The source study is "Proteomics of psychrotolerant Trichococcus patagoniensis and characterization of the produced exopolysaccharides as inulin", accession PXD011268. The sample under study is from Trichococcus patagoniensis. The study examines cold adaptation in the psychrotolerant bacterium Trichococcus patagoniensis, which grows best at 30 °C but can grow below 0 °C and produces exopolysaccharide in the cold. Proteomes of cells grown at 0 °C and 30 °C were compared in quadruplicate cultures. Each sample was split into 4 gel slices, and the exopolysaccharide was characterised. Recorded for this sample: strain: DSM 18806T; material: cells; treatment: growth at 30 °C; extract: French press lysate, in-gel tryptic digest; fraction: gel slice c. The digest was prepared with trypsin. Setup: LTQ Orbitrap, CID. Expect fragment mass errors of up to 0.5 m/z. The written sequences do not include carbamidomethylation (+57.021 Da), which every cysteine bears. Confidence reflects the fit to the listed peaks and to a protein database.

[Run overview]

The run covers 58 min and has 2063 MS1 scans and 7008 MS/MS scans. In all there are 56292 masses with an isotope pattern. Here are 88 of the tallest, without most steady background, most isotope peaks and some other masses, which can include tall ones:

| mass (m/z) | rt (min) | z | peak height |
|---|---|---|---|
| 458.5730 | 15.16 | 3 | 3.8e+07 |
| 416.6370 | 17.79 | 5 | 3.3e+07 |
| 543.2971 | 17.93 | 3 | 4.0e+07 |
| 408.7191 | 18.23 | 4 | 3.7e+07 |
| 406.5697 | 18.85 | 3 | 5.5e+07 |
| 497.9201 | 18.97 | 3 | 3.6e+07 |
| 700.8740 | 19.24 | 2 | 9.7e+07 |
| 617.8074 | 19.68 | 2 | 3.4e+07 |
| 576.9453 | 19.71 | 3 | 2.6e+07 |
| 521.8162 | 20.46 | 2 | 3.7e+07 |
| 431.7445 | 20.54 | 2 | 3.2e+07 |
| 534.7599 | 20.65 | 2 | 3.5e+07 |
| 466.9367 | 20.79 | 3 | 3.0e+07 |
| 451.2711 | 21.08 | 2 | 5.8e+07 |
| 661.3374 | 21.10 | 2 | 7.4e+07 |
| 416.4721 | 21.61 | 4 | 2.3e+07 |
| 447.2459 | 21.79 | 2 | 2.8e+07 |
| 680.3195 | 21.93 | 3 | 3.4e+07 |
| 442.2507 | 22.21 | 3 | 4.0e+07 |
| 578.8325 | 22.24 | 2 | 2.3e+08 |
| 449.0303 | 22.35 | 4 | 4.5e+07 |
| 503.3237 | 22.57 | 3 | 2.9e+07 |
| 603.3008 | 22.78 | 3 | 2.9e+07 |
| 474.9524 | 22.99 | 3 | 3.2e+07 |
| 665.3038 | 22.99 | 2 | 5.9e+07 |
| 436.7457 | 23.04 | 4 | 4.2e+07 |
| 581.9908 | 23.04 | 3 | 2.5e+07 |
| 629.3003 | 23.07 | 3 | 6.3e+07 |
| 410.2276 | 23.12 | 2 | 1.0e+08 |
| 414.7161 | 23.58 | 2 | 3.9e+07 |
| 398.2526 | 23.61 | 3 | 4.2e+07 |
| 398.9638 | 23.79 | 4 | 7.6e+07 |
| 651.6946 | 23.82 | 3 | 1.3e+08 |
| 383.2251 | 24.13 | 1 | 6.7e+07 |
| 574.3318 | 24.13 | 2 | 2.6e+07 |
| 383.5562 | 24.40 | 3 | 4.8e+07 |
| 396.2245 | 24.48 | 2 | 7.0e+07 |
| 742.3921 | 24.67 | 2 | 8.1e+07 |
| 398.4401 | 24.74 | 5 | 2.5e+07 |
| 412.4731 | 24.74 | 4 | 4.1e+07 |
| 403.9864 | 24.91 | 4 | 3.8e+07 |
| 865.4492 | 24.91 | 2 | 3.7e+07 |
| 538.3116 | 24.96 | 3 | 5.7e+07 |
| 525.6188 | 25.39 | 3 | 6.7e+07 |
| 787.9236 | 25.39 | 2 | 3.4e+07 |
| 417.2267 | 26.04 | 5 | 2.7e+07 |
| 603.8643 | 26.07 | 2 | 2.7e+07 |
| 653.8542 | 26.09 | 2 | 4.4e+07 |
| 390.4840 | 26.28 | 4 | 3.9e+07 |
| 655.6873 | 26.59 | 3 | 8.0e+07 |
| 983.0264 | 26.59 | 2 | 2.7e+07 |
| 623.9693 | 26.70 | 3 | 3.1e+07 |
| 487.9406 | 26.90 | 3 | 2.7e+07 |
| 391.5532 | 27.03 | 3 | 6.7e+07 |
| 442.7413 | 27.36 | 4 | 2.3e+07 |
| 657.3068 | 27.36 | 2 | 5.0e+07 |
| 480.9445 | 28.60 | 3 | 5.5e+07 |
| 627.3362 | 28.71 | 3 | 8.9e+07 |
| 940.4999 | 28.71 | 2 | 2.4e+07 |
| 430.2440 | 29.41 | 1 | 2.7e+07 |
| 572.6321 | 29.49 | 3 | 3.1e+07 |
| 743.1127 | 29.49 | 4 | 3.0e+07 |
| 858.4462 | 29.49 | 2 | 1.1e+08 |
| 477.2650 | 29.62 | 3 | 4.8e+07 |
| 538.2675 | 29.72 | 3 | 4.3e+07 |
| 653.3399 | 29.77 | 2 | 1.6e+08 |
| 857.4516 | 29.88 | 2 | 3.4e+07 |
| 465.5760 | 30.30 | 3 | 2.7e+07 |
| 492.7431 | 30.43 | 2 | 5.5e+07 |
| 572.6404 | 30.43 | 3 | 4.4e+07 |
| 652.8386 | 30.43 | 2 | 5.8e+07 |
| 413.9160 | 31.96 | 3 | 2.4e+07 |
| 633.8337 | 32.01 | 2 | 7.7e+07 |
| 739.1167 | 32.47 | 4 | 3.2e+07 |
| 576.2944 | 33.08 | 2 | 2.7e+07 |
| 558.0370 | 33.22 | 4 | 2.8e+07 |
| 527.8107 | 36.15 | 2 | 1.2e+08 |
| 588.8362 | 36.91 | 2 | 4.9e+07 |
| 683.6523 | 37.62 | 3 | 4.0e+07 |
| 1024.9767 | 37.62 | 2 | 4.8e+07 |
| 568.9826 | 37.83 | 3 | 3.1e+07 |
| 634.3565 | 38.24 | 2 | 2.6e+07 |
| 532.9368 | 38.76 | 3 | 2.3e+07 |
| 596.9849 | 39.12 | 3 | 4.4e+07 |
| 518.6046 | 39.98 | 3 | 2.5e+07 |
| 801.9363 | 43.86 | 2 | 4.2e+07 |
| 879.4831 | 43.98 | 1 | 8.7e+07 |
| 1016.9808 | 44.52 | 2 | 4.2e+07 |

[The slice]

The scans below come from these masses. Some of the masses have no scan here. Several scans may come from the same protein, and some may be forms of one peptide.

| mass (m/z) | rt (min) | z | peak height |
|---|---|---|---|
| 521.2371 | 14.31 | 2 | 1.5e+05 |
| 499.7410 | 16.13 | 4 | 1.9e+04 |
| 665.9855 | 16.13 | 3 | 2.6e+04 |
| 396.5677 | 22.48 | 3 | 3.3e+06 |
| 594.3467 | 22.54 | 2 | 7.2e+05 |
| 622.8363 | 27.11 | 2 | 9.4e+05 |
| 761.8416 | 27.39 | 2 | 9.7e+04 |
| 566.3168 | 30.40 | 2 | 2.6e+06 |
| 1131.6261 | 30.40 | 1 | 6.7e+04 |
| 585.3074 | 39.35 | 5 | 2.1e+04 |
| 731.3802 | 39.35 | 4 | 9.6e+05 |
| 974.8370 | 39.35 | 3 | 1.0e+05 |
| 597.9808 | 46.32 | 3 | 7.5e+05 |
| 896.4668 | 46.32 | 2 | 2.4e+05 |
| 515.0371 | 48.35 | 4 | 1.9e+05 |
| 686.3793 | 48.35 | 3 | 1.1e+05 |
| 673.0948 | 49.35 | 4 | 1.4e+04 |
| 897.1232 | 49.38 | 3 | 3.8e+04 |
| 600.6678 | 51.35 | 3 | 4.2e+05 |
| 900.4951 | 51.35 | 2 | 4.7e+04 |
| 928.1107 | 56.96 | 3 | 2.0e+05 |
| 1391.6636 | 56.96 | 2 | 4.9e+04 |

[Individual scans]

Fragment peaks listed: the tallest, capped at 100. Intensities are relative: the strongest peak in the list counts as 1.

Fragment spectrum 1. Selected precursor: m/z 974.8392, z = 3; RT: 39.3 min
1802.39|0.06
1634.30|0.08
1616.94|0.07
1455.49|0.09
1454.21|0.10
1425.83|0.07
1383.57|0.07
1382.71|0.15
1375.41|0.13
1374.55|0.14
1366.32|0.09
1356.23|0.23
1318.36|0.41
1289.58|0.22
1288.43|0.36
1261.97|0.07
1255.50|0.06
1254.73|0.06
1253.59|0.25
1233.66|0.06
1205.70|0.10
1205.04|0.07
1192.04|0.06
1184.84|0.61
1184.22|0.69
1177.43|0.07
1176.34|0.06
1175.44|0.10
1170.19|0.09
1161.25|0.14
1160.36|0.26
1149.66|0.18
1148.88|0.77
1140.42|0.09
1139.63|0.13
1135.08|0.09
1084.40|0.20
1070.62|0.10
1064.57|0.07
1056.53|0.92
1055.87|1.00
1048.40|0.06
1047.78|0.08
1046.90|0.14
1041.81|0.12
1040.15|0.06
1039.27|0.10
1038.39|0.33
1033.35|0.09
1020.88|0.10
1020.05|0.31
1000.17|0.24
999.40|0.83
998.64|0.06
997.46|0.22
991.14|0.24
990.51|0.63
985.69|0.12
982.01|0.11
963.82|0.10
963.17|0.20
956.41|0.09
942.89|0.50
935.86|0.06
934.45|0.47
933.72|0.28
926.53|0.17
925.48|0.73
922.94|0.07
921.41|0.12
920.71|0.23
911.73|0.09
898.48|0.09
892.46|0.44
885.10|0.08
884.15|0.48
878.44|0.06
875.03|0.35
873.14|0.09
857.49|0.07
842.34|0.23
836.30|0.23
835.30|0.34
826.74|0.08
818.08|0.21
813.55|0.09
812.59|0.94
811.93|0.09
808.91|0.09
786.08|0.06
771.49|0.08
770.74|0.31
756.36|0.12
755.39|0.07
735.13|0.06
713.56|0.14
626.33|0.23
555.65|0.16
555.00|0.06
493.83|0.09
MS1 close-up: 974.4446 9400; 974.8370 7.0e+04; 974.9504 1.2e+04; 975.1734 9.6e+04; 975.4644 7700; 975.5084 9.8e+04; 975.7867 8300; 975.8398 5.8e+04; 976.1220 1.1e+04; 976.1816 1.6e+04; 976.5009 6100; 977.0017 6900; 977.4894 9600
Sequence: LVADDRVDLYQHDENTLIGEAPGILR [99%]
From: HPr kinase/phosphorylase (hprK, A0A2T5IMG9)
Labelled peaks: y5 (555.00), y6 +A (626.33), y7 +E (755.39), y9 +IG (925.48), y10 +L (1038.39), y11 +T (1139.63), y12 +N (1253.59), y13 +E (1382.71), y15^2 +HD (818.08), y17^2 +YQ (963.17), y18^2 +L (1020.05), y21^2 +RVD (1205.04), b8 (884.15), b9 +L (997.46), b10 +Y (1160.36), b11 +Q (1288.43), b13^2 +HD (770.74), b14^2 +E (835.30), b15^2 +N (892.46), b16^2 +T (942.89), b17^2 +L (999.40), b18^2 +I (1055.87), b19^2 +G (1084.40), b20^2 +E (1148.88), b21^2 +A (1184.22), b24^2 +PGI (1318.36), b25^2 +L (1374.55), y15-H2O^2 (808.91), b16-H2O^2 (933.72), b17-H2O^2 (990.51), b18-H2O^2 (1046.90), b21-H2O^2 (1175.44), b8 iso1 (885.10), y9 iso1 (926.53), b9 iso1 (998.64), y10 iso1 (1039.27), b10 iso1 (1161.25), y12 iso1 (1254.73), b11 iso1 (1289.58), y13 iso1 (1383.57)

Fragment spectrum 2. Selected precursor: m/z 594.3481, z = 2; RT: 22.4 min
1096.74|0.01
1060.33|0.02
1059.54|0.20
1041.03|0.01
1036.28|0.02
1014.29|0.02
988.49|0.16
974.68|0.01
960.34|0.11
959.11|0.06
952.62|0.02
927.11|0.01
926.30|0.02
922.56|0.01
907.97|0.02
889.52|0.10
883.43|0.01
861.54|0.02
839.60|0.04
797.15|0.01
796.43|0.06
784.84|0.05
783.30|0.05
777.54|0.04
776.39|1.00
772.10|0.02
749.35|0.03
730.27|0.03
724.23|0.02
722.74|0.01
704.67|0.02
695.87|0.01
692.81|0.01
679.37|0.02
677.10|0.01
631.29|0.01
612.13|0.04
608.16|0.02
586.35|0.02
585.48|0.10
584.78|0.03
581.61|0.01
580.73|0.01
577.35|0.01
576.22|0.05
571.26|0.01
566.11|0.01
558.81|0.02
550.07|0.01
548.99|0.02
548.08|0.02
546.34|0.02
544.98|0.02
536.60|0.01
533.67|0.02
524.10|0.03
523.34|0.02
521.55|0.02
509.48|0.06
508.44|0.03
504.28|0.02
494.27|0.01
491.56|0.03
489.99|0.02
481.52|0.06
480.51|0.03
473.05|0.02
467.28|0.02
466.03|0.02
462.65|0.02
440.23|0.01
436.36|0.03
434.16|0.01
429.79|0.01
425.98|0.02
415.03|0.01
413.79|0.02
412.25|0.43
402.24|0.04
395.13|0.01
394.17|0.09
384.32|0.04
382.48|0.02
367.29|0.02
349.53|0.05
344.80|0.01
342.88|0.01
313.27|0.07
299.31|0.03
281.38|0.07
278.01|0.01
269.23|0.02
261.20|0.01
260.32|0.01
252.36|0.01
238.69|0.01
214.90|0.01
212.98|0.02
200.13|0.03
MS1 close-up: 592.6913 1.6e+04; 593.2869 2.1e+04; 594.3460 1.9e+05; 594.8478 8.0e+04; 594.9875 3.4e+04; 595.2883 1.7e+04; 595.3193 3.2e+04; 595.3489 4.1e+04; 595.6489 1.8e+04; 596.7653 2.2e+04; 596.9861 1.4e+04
Sequence: KAVIPAAGFGTR [99%]
From: UTP--glucose-1-phosphate uridylyltransferase (C8U37_106133, A0A2T5IMF1)
Labelled peaks: y7 (679.37), y8 +P (776.39), y9 +I (889.52), y10 +V (988.49), y11 +A (1059.54), b2 +KA (200.13), b3 +V (299.31), b4 +I (412.25), b5 +P (509.48), b4-H2O (394.17), a4 (384.32), precursor-H2O^2 (585.48), b4-H2O iso1 (395.13), y8 iso1 (777.54)

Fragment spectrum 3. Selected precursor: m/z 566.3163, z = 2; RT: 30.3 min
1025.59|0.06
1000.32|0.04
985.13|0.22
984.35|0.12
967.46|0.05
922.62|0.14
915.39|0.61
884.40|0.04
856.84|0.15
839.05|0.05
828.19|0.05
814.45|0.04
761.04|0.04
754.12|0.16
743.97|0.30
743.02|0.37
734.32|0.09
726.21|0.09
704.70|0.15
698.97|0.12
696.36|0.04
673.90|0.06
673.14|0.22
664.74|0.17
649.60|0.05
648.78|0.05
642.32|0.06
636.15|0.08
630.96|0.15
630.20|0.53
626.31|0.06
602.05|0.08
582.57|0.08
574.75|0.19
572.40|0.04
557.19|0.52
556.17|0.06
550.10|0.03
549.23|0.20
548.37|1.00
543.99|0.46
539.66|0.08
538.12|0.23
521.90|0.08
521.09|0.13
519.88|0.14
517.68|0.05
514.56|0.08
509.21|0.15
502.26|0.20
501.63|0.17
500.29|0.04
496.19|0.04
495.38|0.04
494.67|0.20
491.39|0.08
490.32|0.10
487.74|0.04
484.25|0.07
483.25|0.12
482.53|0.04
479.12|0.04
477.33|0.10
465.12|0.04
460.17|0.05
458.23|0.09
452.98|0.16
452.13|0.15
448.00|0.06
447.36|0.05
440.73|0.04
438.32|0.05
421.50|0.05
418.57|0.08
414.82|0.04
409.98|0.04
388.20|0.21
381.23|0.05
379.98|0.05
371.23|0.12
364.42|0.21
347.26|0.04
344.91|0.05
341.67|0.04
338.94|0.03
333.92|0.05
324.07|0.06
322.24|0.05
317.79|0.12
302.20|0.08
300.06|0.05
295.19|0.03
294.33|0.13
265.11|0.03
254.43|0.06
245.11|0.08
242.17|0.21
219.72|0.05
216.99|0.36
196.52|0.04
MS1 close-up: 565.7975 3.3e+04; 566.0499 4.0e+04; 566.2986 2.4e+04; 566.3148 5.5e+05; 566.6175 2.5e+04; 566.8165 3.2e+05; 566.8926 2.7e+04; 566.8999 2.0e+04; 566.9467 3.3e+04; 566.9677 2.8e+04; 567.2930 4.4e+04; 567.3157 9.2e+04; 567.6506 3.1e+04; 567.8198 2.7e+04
Sequence: SETALELIQK [99%]
From: HPr kinase/phosphorylase (hprK, A0A2T5IMG9)
Labelled peaks: y3 +IQK (388.20), y5 +EL (630.20), y6 +L (743.02), y7 +A (814.45), y8 +T (915.39), y8^2 (458.23), b2 +SE (216.99), b3 +T (317.79), b5 +AL (502.26), y4-H2O (483.25), b3-H2O (300.06), b9-H2O (967.46), b7-H2O or y6-NH3 (726.21), precursor-H2O^2 (557.19)

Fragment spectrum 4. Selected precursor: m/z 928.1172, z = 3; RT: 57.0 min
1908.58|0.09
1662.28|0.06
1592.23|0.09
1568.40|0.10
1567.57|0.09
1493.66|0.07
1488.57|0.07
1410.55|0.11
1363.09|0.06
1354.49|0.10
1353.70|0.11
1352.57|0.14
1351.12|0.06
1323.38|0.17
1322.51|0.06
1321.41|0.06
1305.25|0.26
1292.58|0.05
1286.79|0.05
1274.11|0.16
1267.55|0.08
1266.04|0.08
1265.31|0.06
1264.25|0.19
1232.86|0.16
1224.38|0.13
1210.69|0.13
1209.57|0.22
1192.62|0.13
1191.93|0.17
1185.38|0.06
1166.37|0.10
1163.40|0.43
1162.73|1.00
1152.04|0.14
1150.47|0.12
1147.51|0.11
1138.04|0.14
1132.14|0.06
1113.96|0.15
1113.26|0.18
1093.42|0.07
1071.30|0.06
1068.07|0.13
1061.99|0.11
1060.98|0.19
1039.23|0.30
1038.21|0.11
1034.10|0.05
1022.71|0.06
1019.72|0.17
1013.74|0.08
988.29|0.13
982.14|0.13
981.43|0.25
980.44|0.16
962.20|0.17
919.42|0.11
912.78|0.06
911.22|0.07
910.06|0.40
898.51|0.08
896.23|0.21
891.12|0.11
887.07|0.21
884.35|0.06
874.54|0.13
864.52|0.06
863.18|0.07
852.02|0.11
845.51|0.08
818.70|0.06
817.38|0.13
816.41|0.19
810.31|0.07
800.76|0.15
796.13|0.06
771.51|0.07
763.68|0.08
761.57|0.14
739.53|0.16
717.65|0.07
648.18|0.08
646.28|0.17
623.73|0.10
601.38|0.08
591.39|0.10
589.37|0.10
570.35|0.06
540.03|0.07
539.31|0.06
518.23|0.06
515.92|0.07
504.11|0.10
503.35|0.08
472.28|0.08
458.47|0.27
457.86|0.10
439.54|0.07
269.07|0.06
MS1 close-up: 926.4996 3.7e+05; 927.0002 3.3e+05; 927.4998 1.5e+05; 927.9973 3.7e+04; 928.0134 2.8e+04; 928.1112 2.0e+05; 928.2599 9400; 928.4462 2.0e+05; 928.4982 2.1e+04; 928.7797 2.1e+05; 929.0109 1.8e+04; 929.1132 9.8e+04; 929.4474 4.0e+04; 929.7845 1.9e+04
Sequence: AFVGDEPFVVMLGDDLM(+15.99)EDEVPLTK [85%]; other [15%]
From: UTP--glucose-1-phosphate uridylyltransferase (C8U37_106133, A0A2T5IMF1)
Labelled peaks: y4 (457.86), y18^2 (1034.10), y22^2 (1232.86), b8 (863.18), b9 +V (962.20), b20^2 (1113.26), b21^2 +V (1162.73), y5-NH3 (540.03), y20-H2O^2 (1138.04), b18-H2O^2 (982.14), y13^2 or b14^2 (739.53), y11 or b12 (1305.25)

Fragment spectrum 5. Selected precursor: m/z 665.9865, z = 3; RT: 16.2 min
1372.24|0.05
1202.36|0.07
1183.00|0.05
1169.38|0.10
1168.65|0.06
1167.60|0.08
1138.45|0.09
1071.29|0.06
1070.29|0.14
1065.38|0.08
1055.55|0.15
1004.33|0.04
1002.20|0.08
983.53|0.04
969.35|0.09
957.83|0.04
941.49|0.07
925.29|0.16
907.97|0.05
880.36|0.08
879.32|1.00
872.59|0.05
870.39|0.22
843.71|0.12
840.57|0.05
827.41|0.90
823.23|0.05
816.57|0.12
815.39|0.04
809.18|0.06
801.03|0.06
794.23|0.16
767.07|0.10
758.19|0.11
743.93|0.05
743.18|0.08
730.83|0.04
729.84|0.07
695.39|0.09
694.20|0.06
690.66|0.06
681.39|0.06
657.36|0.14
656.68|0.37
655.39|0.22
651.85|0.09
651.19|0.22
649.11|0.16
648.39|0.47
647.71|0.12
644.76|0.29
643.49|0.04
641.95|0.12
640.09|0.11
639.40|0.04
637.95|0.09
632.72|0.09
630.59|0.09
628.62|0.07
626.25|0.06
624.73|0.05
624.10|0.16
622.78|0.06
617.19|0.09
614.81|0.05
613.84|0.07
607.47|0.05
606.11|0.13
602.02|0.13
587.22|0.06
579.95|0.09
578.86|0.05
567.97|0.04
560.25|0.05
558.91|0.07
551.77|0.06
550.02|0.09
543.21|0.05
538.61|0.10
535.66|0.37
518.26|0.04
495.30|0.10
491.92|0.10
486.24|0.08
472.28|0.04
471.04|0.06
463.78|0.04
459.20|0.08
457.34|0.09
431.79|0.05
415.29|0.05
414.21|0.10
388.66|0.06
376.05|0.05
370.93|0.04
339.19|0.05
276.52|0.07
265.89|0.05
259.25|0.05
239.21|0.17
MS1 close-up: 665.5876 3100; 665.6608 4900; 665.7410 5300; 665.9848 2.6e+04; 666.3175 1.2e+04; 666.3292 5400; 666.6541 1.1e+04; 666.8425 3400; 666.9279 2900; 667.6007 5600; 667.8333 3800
Sequence: THASNIAVM(+15.99)EVPHEETSK [99%]
From: UTP--glucose-1-phosphate uridylyltransferase (C8U37_106133, A0A2T5IMF1)
Labelled peaks: y7 (827.41), y7^2 (414.21), y9 +EV (1055.55), y10 +M(+15.99) (1202.36), y10^2 (602.02), y11^2 +V (651.19), y15^2 (843.71), y16^2 +A (879.32), b2 +TH (239.21), b6 (624.10), b7 +A (695.39), b8 +V (794.23), b9 +M(+15.99) (941.49), b10 +E (1070.29), b10^2 (535.66), b11 +V (1169.38), b14^2 +PHE (767.07), b17^2 +ETS (925.29), y16-H2O^2 (870.39), b10 iso1 (1071.29)

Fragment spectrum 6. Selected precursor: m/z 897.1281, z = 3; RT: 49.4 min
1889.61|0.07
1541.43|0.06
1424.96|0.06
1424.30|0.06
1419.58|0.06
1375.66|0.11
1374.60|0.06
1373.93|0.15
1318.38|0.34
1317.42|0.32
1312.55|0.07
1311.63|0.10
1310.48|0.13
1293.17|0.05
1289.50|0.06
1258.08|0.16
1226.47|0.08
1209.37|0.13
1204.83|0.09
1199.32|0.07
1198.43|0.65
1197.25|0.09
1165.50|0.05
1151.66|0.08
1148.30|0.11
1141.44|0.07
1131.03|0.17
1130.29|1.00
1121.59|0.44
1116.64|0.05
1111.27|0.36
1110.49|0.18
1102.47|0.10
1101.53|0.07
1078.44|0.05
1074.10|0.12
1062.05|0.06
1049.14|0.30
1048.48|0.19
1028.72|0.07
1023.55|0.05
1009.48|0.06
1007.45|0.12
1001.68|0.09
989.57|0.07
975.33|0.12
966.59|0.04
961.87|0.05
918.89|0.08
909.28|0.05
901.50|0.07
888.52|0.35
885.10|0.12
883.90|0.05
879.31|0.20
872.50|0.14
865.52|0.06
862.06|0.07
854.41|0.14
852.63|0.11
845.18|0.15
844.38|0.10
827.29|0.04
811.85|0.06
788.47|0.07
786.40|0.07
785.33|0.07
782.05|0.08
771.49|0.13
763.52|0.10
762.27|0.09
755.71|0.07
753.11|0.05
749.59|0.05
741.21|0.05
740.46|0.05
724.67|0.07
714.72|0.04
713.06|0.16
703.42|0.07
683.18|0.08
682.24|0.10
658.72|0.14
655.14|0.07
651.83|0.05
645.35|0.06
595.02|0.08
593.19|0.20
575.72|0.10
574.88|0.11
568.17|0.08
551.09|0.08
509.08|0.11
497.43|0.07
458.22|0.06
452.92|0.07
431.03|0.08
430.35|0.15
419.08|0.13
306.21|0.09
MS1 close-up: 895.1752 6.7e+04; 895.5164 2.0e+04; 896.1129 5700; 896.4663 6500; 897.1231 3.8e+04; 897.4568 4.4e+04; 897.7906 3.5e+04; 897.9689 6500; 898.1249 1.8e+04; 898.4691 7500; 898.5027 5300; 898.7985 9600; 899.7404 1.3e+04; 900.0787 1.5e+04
Sequence: ITTSEISRPGVELTGFFNFYPSAR [99%]
From: HPr kinase/phosphorylase (hprK, A0A2T5IMG9)
Labelled peaks: y4 (430.35), y5 +Y (593.19), y6 +F (740.46), y7 +N (854.41), y8 +F (1001.68), y9^2 +F (574.88), y12 +LTG (1419.58), y16^2 (901.50), b6 (645.35), b8 +SR (888.52), b11 +PGV (1141.44), b15^2 (771.49), b16^2 +F (845.18), b18^2 +FN (975.33), b19^2 +F (1049.14), b20^2 +Y (1130.29), b23^2 +PSA (1258.08), b18-H2O^2 (966.59), b20-H2O^2 (1121.59)

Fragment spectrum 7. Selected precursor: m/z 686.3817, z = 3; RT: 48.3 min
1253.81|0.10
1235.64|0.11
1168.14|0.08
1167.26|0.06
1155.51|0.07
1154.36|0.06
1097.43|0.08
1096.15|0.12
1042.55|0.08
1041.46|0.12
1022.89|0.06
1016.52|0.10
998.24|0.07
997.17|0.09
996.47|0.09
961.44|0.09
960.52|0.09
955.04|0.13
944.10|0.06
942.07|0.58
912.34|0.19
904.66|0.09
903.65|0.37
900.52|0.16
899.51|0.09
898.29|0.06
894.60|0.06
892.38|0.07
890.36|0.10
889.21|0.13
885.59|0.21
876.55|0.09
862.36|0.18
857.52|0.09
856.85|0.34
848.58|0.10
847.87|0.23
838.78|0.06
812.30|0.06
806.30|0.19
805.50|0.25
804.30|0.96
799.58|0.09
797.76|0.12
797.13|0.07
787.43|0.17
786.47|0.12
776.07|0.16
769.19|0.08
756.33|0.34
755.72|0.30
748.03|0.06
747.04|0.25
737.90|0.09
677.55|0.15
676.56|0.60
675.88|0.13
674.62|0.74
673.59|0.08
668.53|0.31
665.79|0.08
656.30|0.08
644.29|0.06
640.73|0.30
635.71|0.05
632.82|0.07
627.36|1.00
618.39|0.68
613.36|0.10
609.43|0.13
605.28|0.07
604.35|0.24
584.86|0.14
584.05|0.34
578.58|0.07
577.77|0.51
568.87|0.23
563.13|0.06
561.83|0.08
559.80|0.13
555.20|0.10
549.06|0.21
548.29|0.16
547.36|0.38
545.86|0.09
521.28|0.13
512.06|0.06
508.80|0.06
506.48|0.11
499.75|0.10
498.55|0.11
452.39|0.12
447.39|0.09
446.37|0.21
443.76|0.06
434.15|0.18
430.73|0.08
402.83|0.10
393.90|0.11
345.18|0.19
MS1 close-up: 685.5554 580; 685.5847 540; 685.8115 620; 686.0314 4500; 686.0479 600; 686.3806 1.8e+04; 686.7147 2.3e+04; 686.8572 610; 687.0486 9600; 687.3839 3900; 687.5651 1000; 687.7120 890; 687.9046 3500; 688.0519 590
Sequence: EKGKNELLELVQETTGLR [99%]
From: UTP--glucose-1-phosphate uridylyltransferase (C8U37_106133, A0A2T5IMF1)
Labelled peaks: y3 +GLR (345.18), y4 +T (446.37), y5 +T (547.36), y6 +E (676.56), y7 +Q (804.30), y8 +V (903.65), y9 +L (1016.52), y9^2 (508.80), y16^2 (900.52), b7 (799.58), b9 +LE (1041.46), b9^2 (521.28), b10^2 +L (577.77), b11 +V (1253.81), b11^2 (627.36), b13^2 +QE (756.33), b15^2 +TT (856.85), b17^2 +GL (942.07), y7-H2O (786.47), y7-NH3 (787.43), b8-H2O (894.60), b11-H2O^2 (618.39), b16^2 or y8-H2O (885.59), y4 iso1 (447.39), y5 iso1 (548.29), y6 iso1 (677.55), y7 iso1 (805.50), y8 iso1 (904.66), b9 iso1 (1042.55)

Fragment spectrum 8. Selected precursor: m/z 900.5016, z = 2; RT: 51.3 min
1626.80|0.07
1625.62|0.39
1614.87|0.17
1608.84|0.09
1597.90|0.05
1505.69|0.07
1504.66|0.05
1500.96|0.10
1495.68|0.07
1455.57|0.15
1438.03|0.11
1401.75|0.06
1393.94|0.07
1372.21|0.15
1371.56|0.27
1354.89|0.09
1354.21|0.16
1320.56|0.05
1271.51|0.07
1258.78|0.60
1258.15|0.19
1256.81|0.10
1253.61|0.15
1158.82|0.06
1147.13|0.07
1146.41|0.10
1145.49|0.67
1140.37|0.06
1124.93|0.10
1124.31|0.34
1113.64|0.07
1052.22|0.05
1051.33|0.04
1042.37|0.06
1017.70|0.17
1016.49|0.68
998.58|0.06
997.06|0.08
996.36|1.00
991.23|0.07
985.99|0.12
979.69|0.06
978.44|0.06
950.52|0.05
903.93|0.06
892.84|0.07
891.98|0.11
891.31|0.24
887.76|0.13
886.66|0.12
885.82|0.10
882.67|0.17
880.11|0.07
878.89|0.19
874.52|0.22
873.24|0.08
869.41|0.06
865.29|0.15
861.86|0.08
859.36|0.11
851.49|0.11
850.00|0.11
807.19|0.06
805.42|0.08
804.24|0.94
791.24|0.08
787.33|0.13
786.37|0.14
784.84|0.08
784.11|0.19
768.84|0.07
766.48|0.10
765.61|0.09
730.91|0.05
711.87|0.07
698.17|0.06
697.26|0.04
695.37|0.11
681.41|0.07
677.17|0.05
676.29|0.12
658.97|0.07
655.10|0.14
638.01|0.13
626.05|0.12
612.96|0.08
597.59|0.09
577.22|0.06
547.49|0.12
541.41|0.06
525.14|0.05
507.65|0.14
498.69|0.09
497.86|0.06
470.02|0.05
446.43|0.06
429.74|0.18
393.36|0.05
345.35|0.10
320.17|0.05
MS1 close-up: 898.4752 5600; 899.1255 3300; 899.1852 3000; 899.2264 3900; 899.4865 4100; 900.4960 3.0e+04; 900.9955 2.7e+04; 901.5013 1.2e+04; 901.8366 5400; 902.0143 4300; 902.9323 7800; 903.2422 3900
Compared with scan 7, this peptide measures about 257.13 Da lighter. Shared peaks include scan 7's y6, y7 and y9. Moved by the same mass, divided by the ion's charge: that scan's b9 to 784.11 (b7 here), b11 to 996.36 (b9 here), b11^2 to 498.69 (b9^2 here).
Sequence: GKNELLELVQETTGLR [99%]
From: UTP--glucose-1-phosphate uridylyltransferase (C8U37_106133, A0A2T5IMF1)
Labelled peaks: y6 (676.29), y7 +Q (804.24), y9 +LV (1016.49), y10 +E (1145.49), y11 +L (1258.78), y12 +L (1371.56), y14 +NE (1614.87), b6 (655.10), b7 +E (784.11), b9 +LV (996.36), b9^2 (498.69), b10 +Q (1124.31), b11 +E (1253.61), b13 +TT (1455.57), b15 +GL (1625.62), b5-NH3 (525.14), b6-NH3 (638.01), b9-H2O (978.44), b14-NH3 (1495.68), a8 (869.41), precursor-H2O^2 (891.31), y6 iso1 (677.17), y7 iso1 (805.42), y10 iso1 (1146.41), b15 iso1 (1626.80)

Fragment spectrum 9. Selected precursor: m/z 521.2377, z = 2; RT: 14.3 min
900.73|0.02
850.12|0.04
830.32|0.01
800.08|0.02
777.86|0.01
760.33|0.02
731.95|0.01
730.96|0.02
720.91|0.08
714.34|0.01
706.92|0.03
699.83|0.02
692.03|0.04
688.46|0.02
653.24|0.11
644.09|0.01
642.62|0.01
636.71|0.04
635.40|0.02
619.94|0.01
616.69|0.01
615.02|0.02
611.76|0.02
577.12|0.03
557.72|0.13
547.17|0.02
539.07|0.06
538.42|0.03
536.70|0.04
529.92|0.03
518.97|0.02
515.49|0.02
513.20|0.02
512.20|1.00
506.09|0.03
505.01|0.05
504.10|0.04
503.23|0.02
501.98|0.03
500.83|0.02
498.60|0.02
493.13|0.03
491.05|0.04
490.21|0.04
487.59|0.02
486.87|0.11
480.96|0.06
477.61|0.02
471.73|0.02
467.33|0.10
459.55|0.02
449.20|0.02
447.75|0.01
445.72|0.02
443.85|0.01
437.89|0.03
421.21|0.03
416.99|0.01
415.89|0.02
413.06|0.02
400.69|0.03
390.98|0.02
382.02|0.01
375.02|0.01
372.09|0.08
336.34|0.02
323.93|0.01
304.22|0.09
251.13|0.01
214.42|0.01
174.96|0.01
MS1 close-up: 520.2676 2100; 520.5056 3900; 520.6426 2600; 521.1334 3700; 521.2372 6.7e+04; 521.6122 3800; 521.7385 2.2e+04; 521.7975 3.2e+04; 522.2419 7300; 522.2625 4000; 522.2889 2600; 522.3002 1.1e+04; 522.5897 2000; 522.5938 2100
Sequence: QLM(+15.99)DAYER [99%]
From: UTP--glucose-1-phosphate uridylyltransferase (C8U37_106133, A0A2T5IMF1)
Labelled peaks: y2 +ER (304.22), y3 +Y (467.33), y4 +A (538.42), y5 +D (653.24), y3-H2O (449.20), y5-H2O (635.40), b3-NH3 (372.09), precursor-H2O^2 (512.20)

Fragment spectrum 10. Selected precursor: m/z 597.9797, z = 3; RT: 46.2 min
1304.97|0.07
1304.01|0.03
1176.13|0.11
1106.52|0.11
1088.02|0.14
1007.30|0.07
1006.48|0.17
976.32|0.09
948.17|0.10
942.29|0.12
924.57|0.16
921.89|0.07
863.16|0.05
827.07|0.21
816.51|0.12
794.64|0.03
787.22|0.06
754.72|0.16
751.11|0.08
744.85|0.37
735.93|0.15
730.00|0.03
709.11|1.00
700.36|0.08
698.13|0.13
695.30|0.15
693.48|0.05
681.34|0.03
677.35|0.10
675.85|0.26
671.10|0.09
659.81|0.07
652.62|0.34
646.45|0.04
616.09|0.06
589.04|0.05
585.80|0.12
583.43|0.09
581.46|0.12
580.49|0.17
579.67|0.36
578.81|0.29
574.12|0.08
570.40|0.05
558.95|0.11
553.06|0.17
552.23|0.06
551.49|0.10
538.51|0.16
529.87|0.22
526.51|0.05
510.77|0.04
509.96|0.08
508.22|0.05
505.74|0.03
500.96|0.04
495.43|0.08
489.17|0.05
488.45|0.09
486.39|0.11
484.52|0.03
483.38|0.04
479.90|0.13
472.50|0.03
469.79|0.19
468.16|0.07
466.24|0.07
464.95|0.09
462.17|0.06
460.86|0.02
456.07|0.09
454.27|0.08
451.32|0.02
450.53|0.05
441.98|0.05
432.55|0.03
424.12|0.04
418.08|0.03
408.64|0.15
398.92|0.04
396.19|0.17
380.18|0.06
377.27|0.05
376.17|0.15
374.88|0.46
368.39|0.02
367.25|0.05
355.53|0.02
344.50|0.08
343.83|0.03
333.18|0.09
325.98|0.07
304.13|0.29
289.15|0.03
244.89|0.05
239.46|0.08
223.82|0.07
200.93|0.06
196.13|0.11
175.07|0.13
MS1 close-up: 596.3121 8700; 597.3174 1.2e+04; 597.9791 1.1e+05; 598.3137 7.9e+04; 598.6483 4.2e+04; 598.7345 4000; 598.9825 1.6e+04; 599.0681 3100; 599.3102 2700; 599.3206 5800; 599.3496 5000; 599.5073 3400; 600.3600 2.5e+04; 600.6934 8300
Sequence: VSSNITNFLEAQLAER [99%]
From: HPr kinase/phosphorylase (hprK, A0A2T5IMG9)
Labelled peaks: y1 +R (175.07), y2 +E (304.13), y3 +A (374.88), y7 (816.51), y7^2 (408.64), y11^2 (646.45), b9 (976.32), b12^2 +EAQ (652.62), b13^2 +L (709.11), b14^2 +A (744.85), y9-H2O^2 (529.87), b9-H2O^2 (479.90), b11-H2O^2 (579.67), b14-H2O^2 (735.93), y4 or b9^2 (488.45)

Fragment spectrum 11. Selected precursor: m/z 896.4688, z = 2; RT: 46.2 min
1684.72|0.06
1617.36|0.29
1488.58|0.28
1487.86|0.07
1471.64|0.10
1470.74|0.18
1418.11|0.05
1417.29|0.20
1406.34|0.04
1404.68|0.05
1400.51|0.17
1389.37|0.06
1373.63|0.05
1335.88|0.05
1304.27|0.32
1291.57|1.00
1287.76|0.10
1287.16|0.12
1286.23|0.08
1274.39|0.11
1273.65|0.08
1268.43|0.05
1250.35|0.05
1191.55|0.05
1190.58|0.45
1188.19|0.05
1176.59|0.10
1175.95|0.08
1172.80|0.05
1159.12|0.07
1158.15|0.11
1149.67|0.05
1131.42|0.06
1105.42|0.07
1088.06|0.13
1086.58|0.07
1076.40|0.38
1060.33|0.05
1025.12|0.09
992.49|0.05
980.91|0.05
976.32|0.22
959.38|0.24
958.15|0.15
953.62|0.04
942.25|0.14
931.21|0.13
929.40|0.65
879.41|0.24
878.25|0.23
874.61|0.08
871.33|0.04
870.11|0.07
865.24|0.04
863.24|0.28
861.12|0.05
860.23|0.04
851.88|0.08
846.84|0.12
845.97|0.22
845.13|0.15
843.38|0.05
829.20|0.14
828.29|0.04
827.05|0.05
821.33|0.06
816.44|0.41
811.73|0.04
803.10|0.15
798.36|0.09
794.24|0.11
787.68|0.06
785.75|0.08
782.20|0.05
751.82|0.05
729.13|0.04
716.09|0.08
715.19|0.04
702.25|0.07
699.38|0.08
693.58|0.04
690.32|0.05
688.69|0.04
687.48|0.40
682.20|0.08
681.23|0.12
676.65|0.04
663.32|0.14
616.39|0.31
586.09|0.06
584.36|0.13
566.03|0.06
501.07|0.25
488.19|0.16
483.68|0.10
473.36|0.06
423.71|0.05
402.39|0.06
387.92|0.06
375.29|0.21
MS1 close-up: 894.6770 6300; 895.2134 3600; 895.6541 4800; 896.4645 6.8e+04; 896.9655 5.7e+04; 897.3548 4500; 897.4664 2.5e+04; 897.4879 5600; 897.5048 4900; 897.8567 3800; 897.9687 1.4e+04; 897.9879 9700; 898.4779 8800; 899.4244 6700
Same neutral mass as scan 10, in a different charge state and at about the same time. The peaks in common include that scan's b9, y3 and y7.
Sequence: VSSNITNFLEAQLAER [99%]
From: HPr kinase/phosphorylase (hprK, A0A2T5IMG9)
Labelled peaks: y3 +AER (375.29), y4 +L (488.19), y5 +Q (616.39), y6 +A (687.48), y7 +E (816.44), y8 +L (929.40), y9 +F (1076.40), y10 +N (1190.58), y11 +T (1291.57), y12 +I (1404.68), b4 (387.92), b5 +I (501.07), b7 +TN (716.09), b8 +F (863.24), b9 +L (976.32), b10 +E (1105.42), b11 +A (1176.59), b12 +Q (1304.27), b14 +LA (1488.58), y7-H2O (798.36), y11-H2O (1273.65), b6-H2O (584.36), b7-NH3 (699.38), b9-NH3 (959.38), b13-NH3 (1400.51), b14-H2O (1470.74), y10 iso1 (1191.55)

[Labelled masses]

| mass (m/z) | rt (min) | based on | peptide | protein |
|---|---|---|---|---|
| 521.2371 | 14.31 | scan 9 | QLM(+15.99)DAYER | UTP--glucose-1-phosphate uridylyltransferase (A0A2T5IMF1) |
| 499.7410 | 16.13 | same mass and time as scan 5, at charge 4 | THASNIAVM(+15.99)EVPHEETSK | UTP--glucose-1-phosphate uridylyltransferase (A0A2T5IMF1) |
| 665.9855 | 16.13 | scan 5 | THASNIAVM(+15.99)EVPHEETSK | UTP--glucose-1-phosphate uridylyltransferase (A0A2T5IMF1) |
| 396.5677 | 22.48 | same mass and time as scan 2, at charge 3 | KAVIPAAGFGTR | UTP--glucose-1-phosphate uridylyltransferase (A0A2T5IMF1) |
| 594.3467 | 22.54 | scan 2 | KAVIPAAGFGTR | UTP--glucose-1-phosphate uridylyltransferase (A0A2T5IMF1) |
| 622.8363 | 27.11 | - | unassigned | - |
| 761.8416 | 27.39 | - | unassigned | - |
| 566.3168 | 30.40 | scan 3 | SETALELIQK | hprK |
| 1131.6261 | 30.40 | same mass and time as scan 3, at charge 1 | SETALELIQK | hprK |
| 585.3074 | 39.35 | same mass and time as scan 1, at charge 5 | LVADDRVDLYQHDENTLIGEAPGILR | hprK |
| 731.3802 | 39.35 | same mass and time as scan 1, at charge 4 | LVADDRVDLYQHDENTLIGEAPGILR | hprK |
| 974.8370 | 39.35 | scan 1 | LVADDRVDLYQHDENTLIGEAPGILR | hprK |
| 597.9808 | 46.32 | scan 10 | VSSNITNFLEAQLAER | hprK |
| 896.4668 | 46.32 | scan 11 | VSSNITNFLEAQLAER | hprK |
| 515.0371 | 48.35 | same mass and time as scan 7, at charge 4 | EKGKNELLELVQETTGLR | UTP--glucose-1-phosphate uridylyltransferase (A0A2T5IMF1) |
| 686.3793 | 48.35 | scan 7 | EKGKNELLELVQETTGLR | UTP--glucose-1-phosphate uridylyltransferase (A0A2T5IMF1) |
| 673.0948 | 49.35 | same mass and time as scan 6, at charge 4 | ITTSEISRPGVELTGFFNFYPSAR | hprK |
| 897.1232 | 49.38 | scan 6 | ITTSEISRPGVELTGFFNFYPSAR | hprK |
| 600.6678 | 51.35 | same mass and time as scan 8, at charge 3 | GKNELLELVQETTGLR | UTP--glucose-1-phosphate uridylyltransferase (A0A2T5IMF1) |
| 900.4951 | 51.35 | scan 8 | GKNELLELVQETTGLR | UTP--glucose-1-phosphate uridylyltransferase (A0A2T5IMF1) |
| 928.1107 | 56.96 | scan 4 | AFVGDEPFVVMLGDDLM(+15.99)EDEVPLTK | UTP--glucose-1-phosphate uridylyltransferase (A0A2T5IMF1) |
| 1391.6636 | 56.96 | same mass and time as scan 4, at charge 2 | AFVGDEPFVVMLGDDLM(+15.99)EDEVPLTK | UTP--glucose-1-phosphate uridylyltransferase (A0A2T5IMF1) |

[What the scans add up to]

- Scans 1, 3, 6, 10 and 11: 4 peptides of HPr kinase/phosphorylase (hprK, A0A2T5IMG9). These scans cover residues 29-52, 120-135, 161-170 and 174-199 of its 312 residues.
- Scans 2, 4, 5, 7, 8 and 9: 6 peptides of UTP--glucose-1-phosphate uridylyltransferase (C8U37_106133, A0A2T5IMF1). These scans cover residues 6-17, 80-97 and 118-168 of its 297 residues.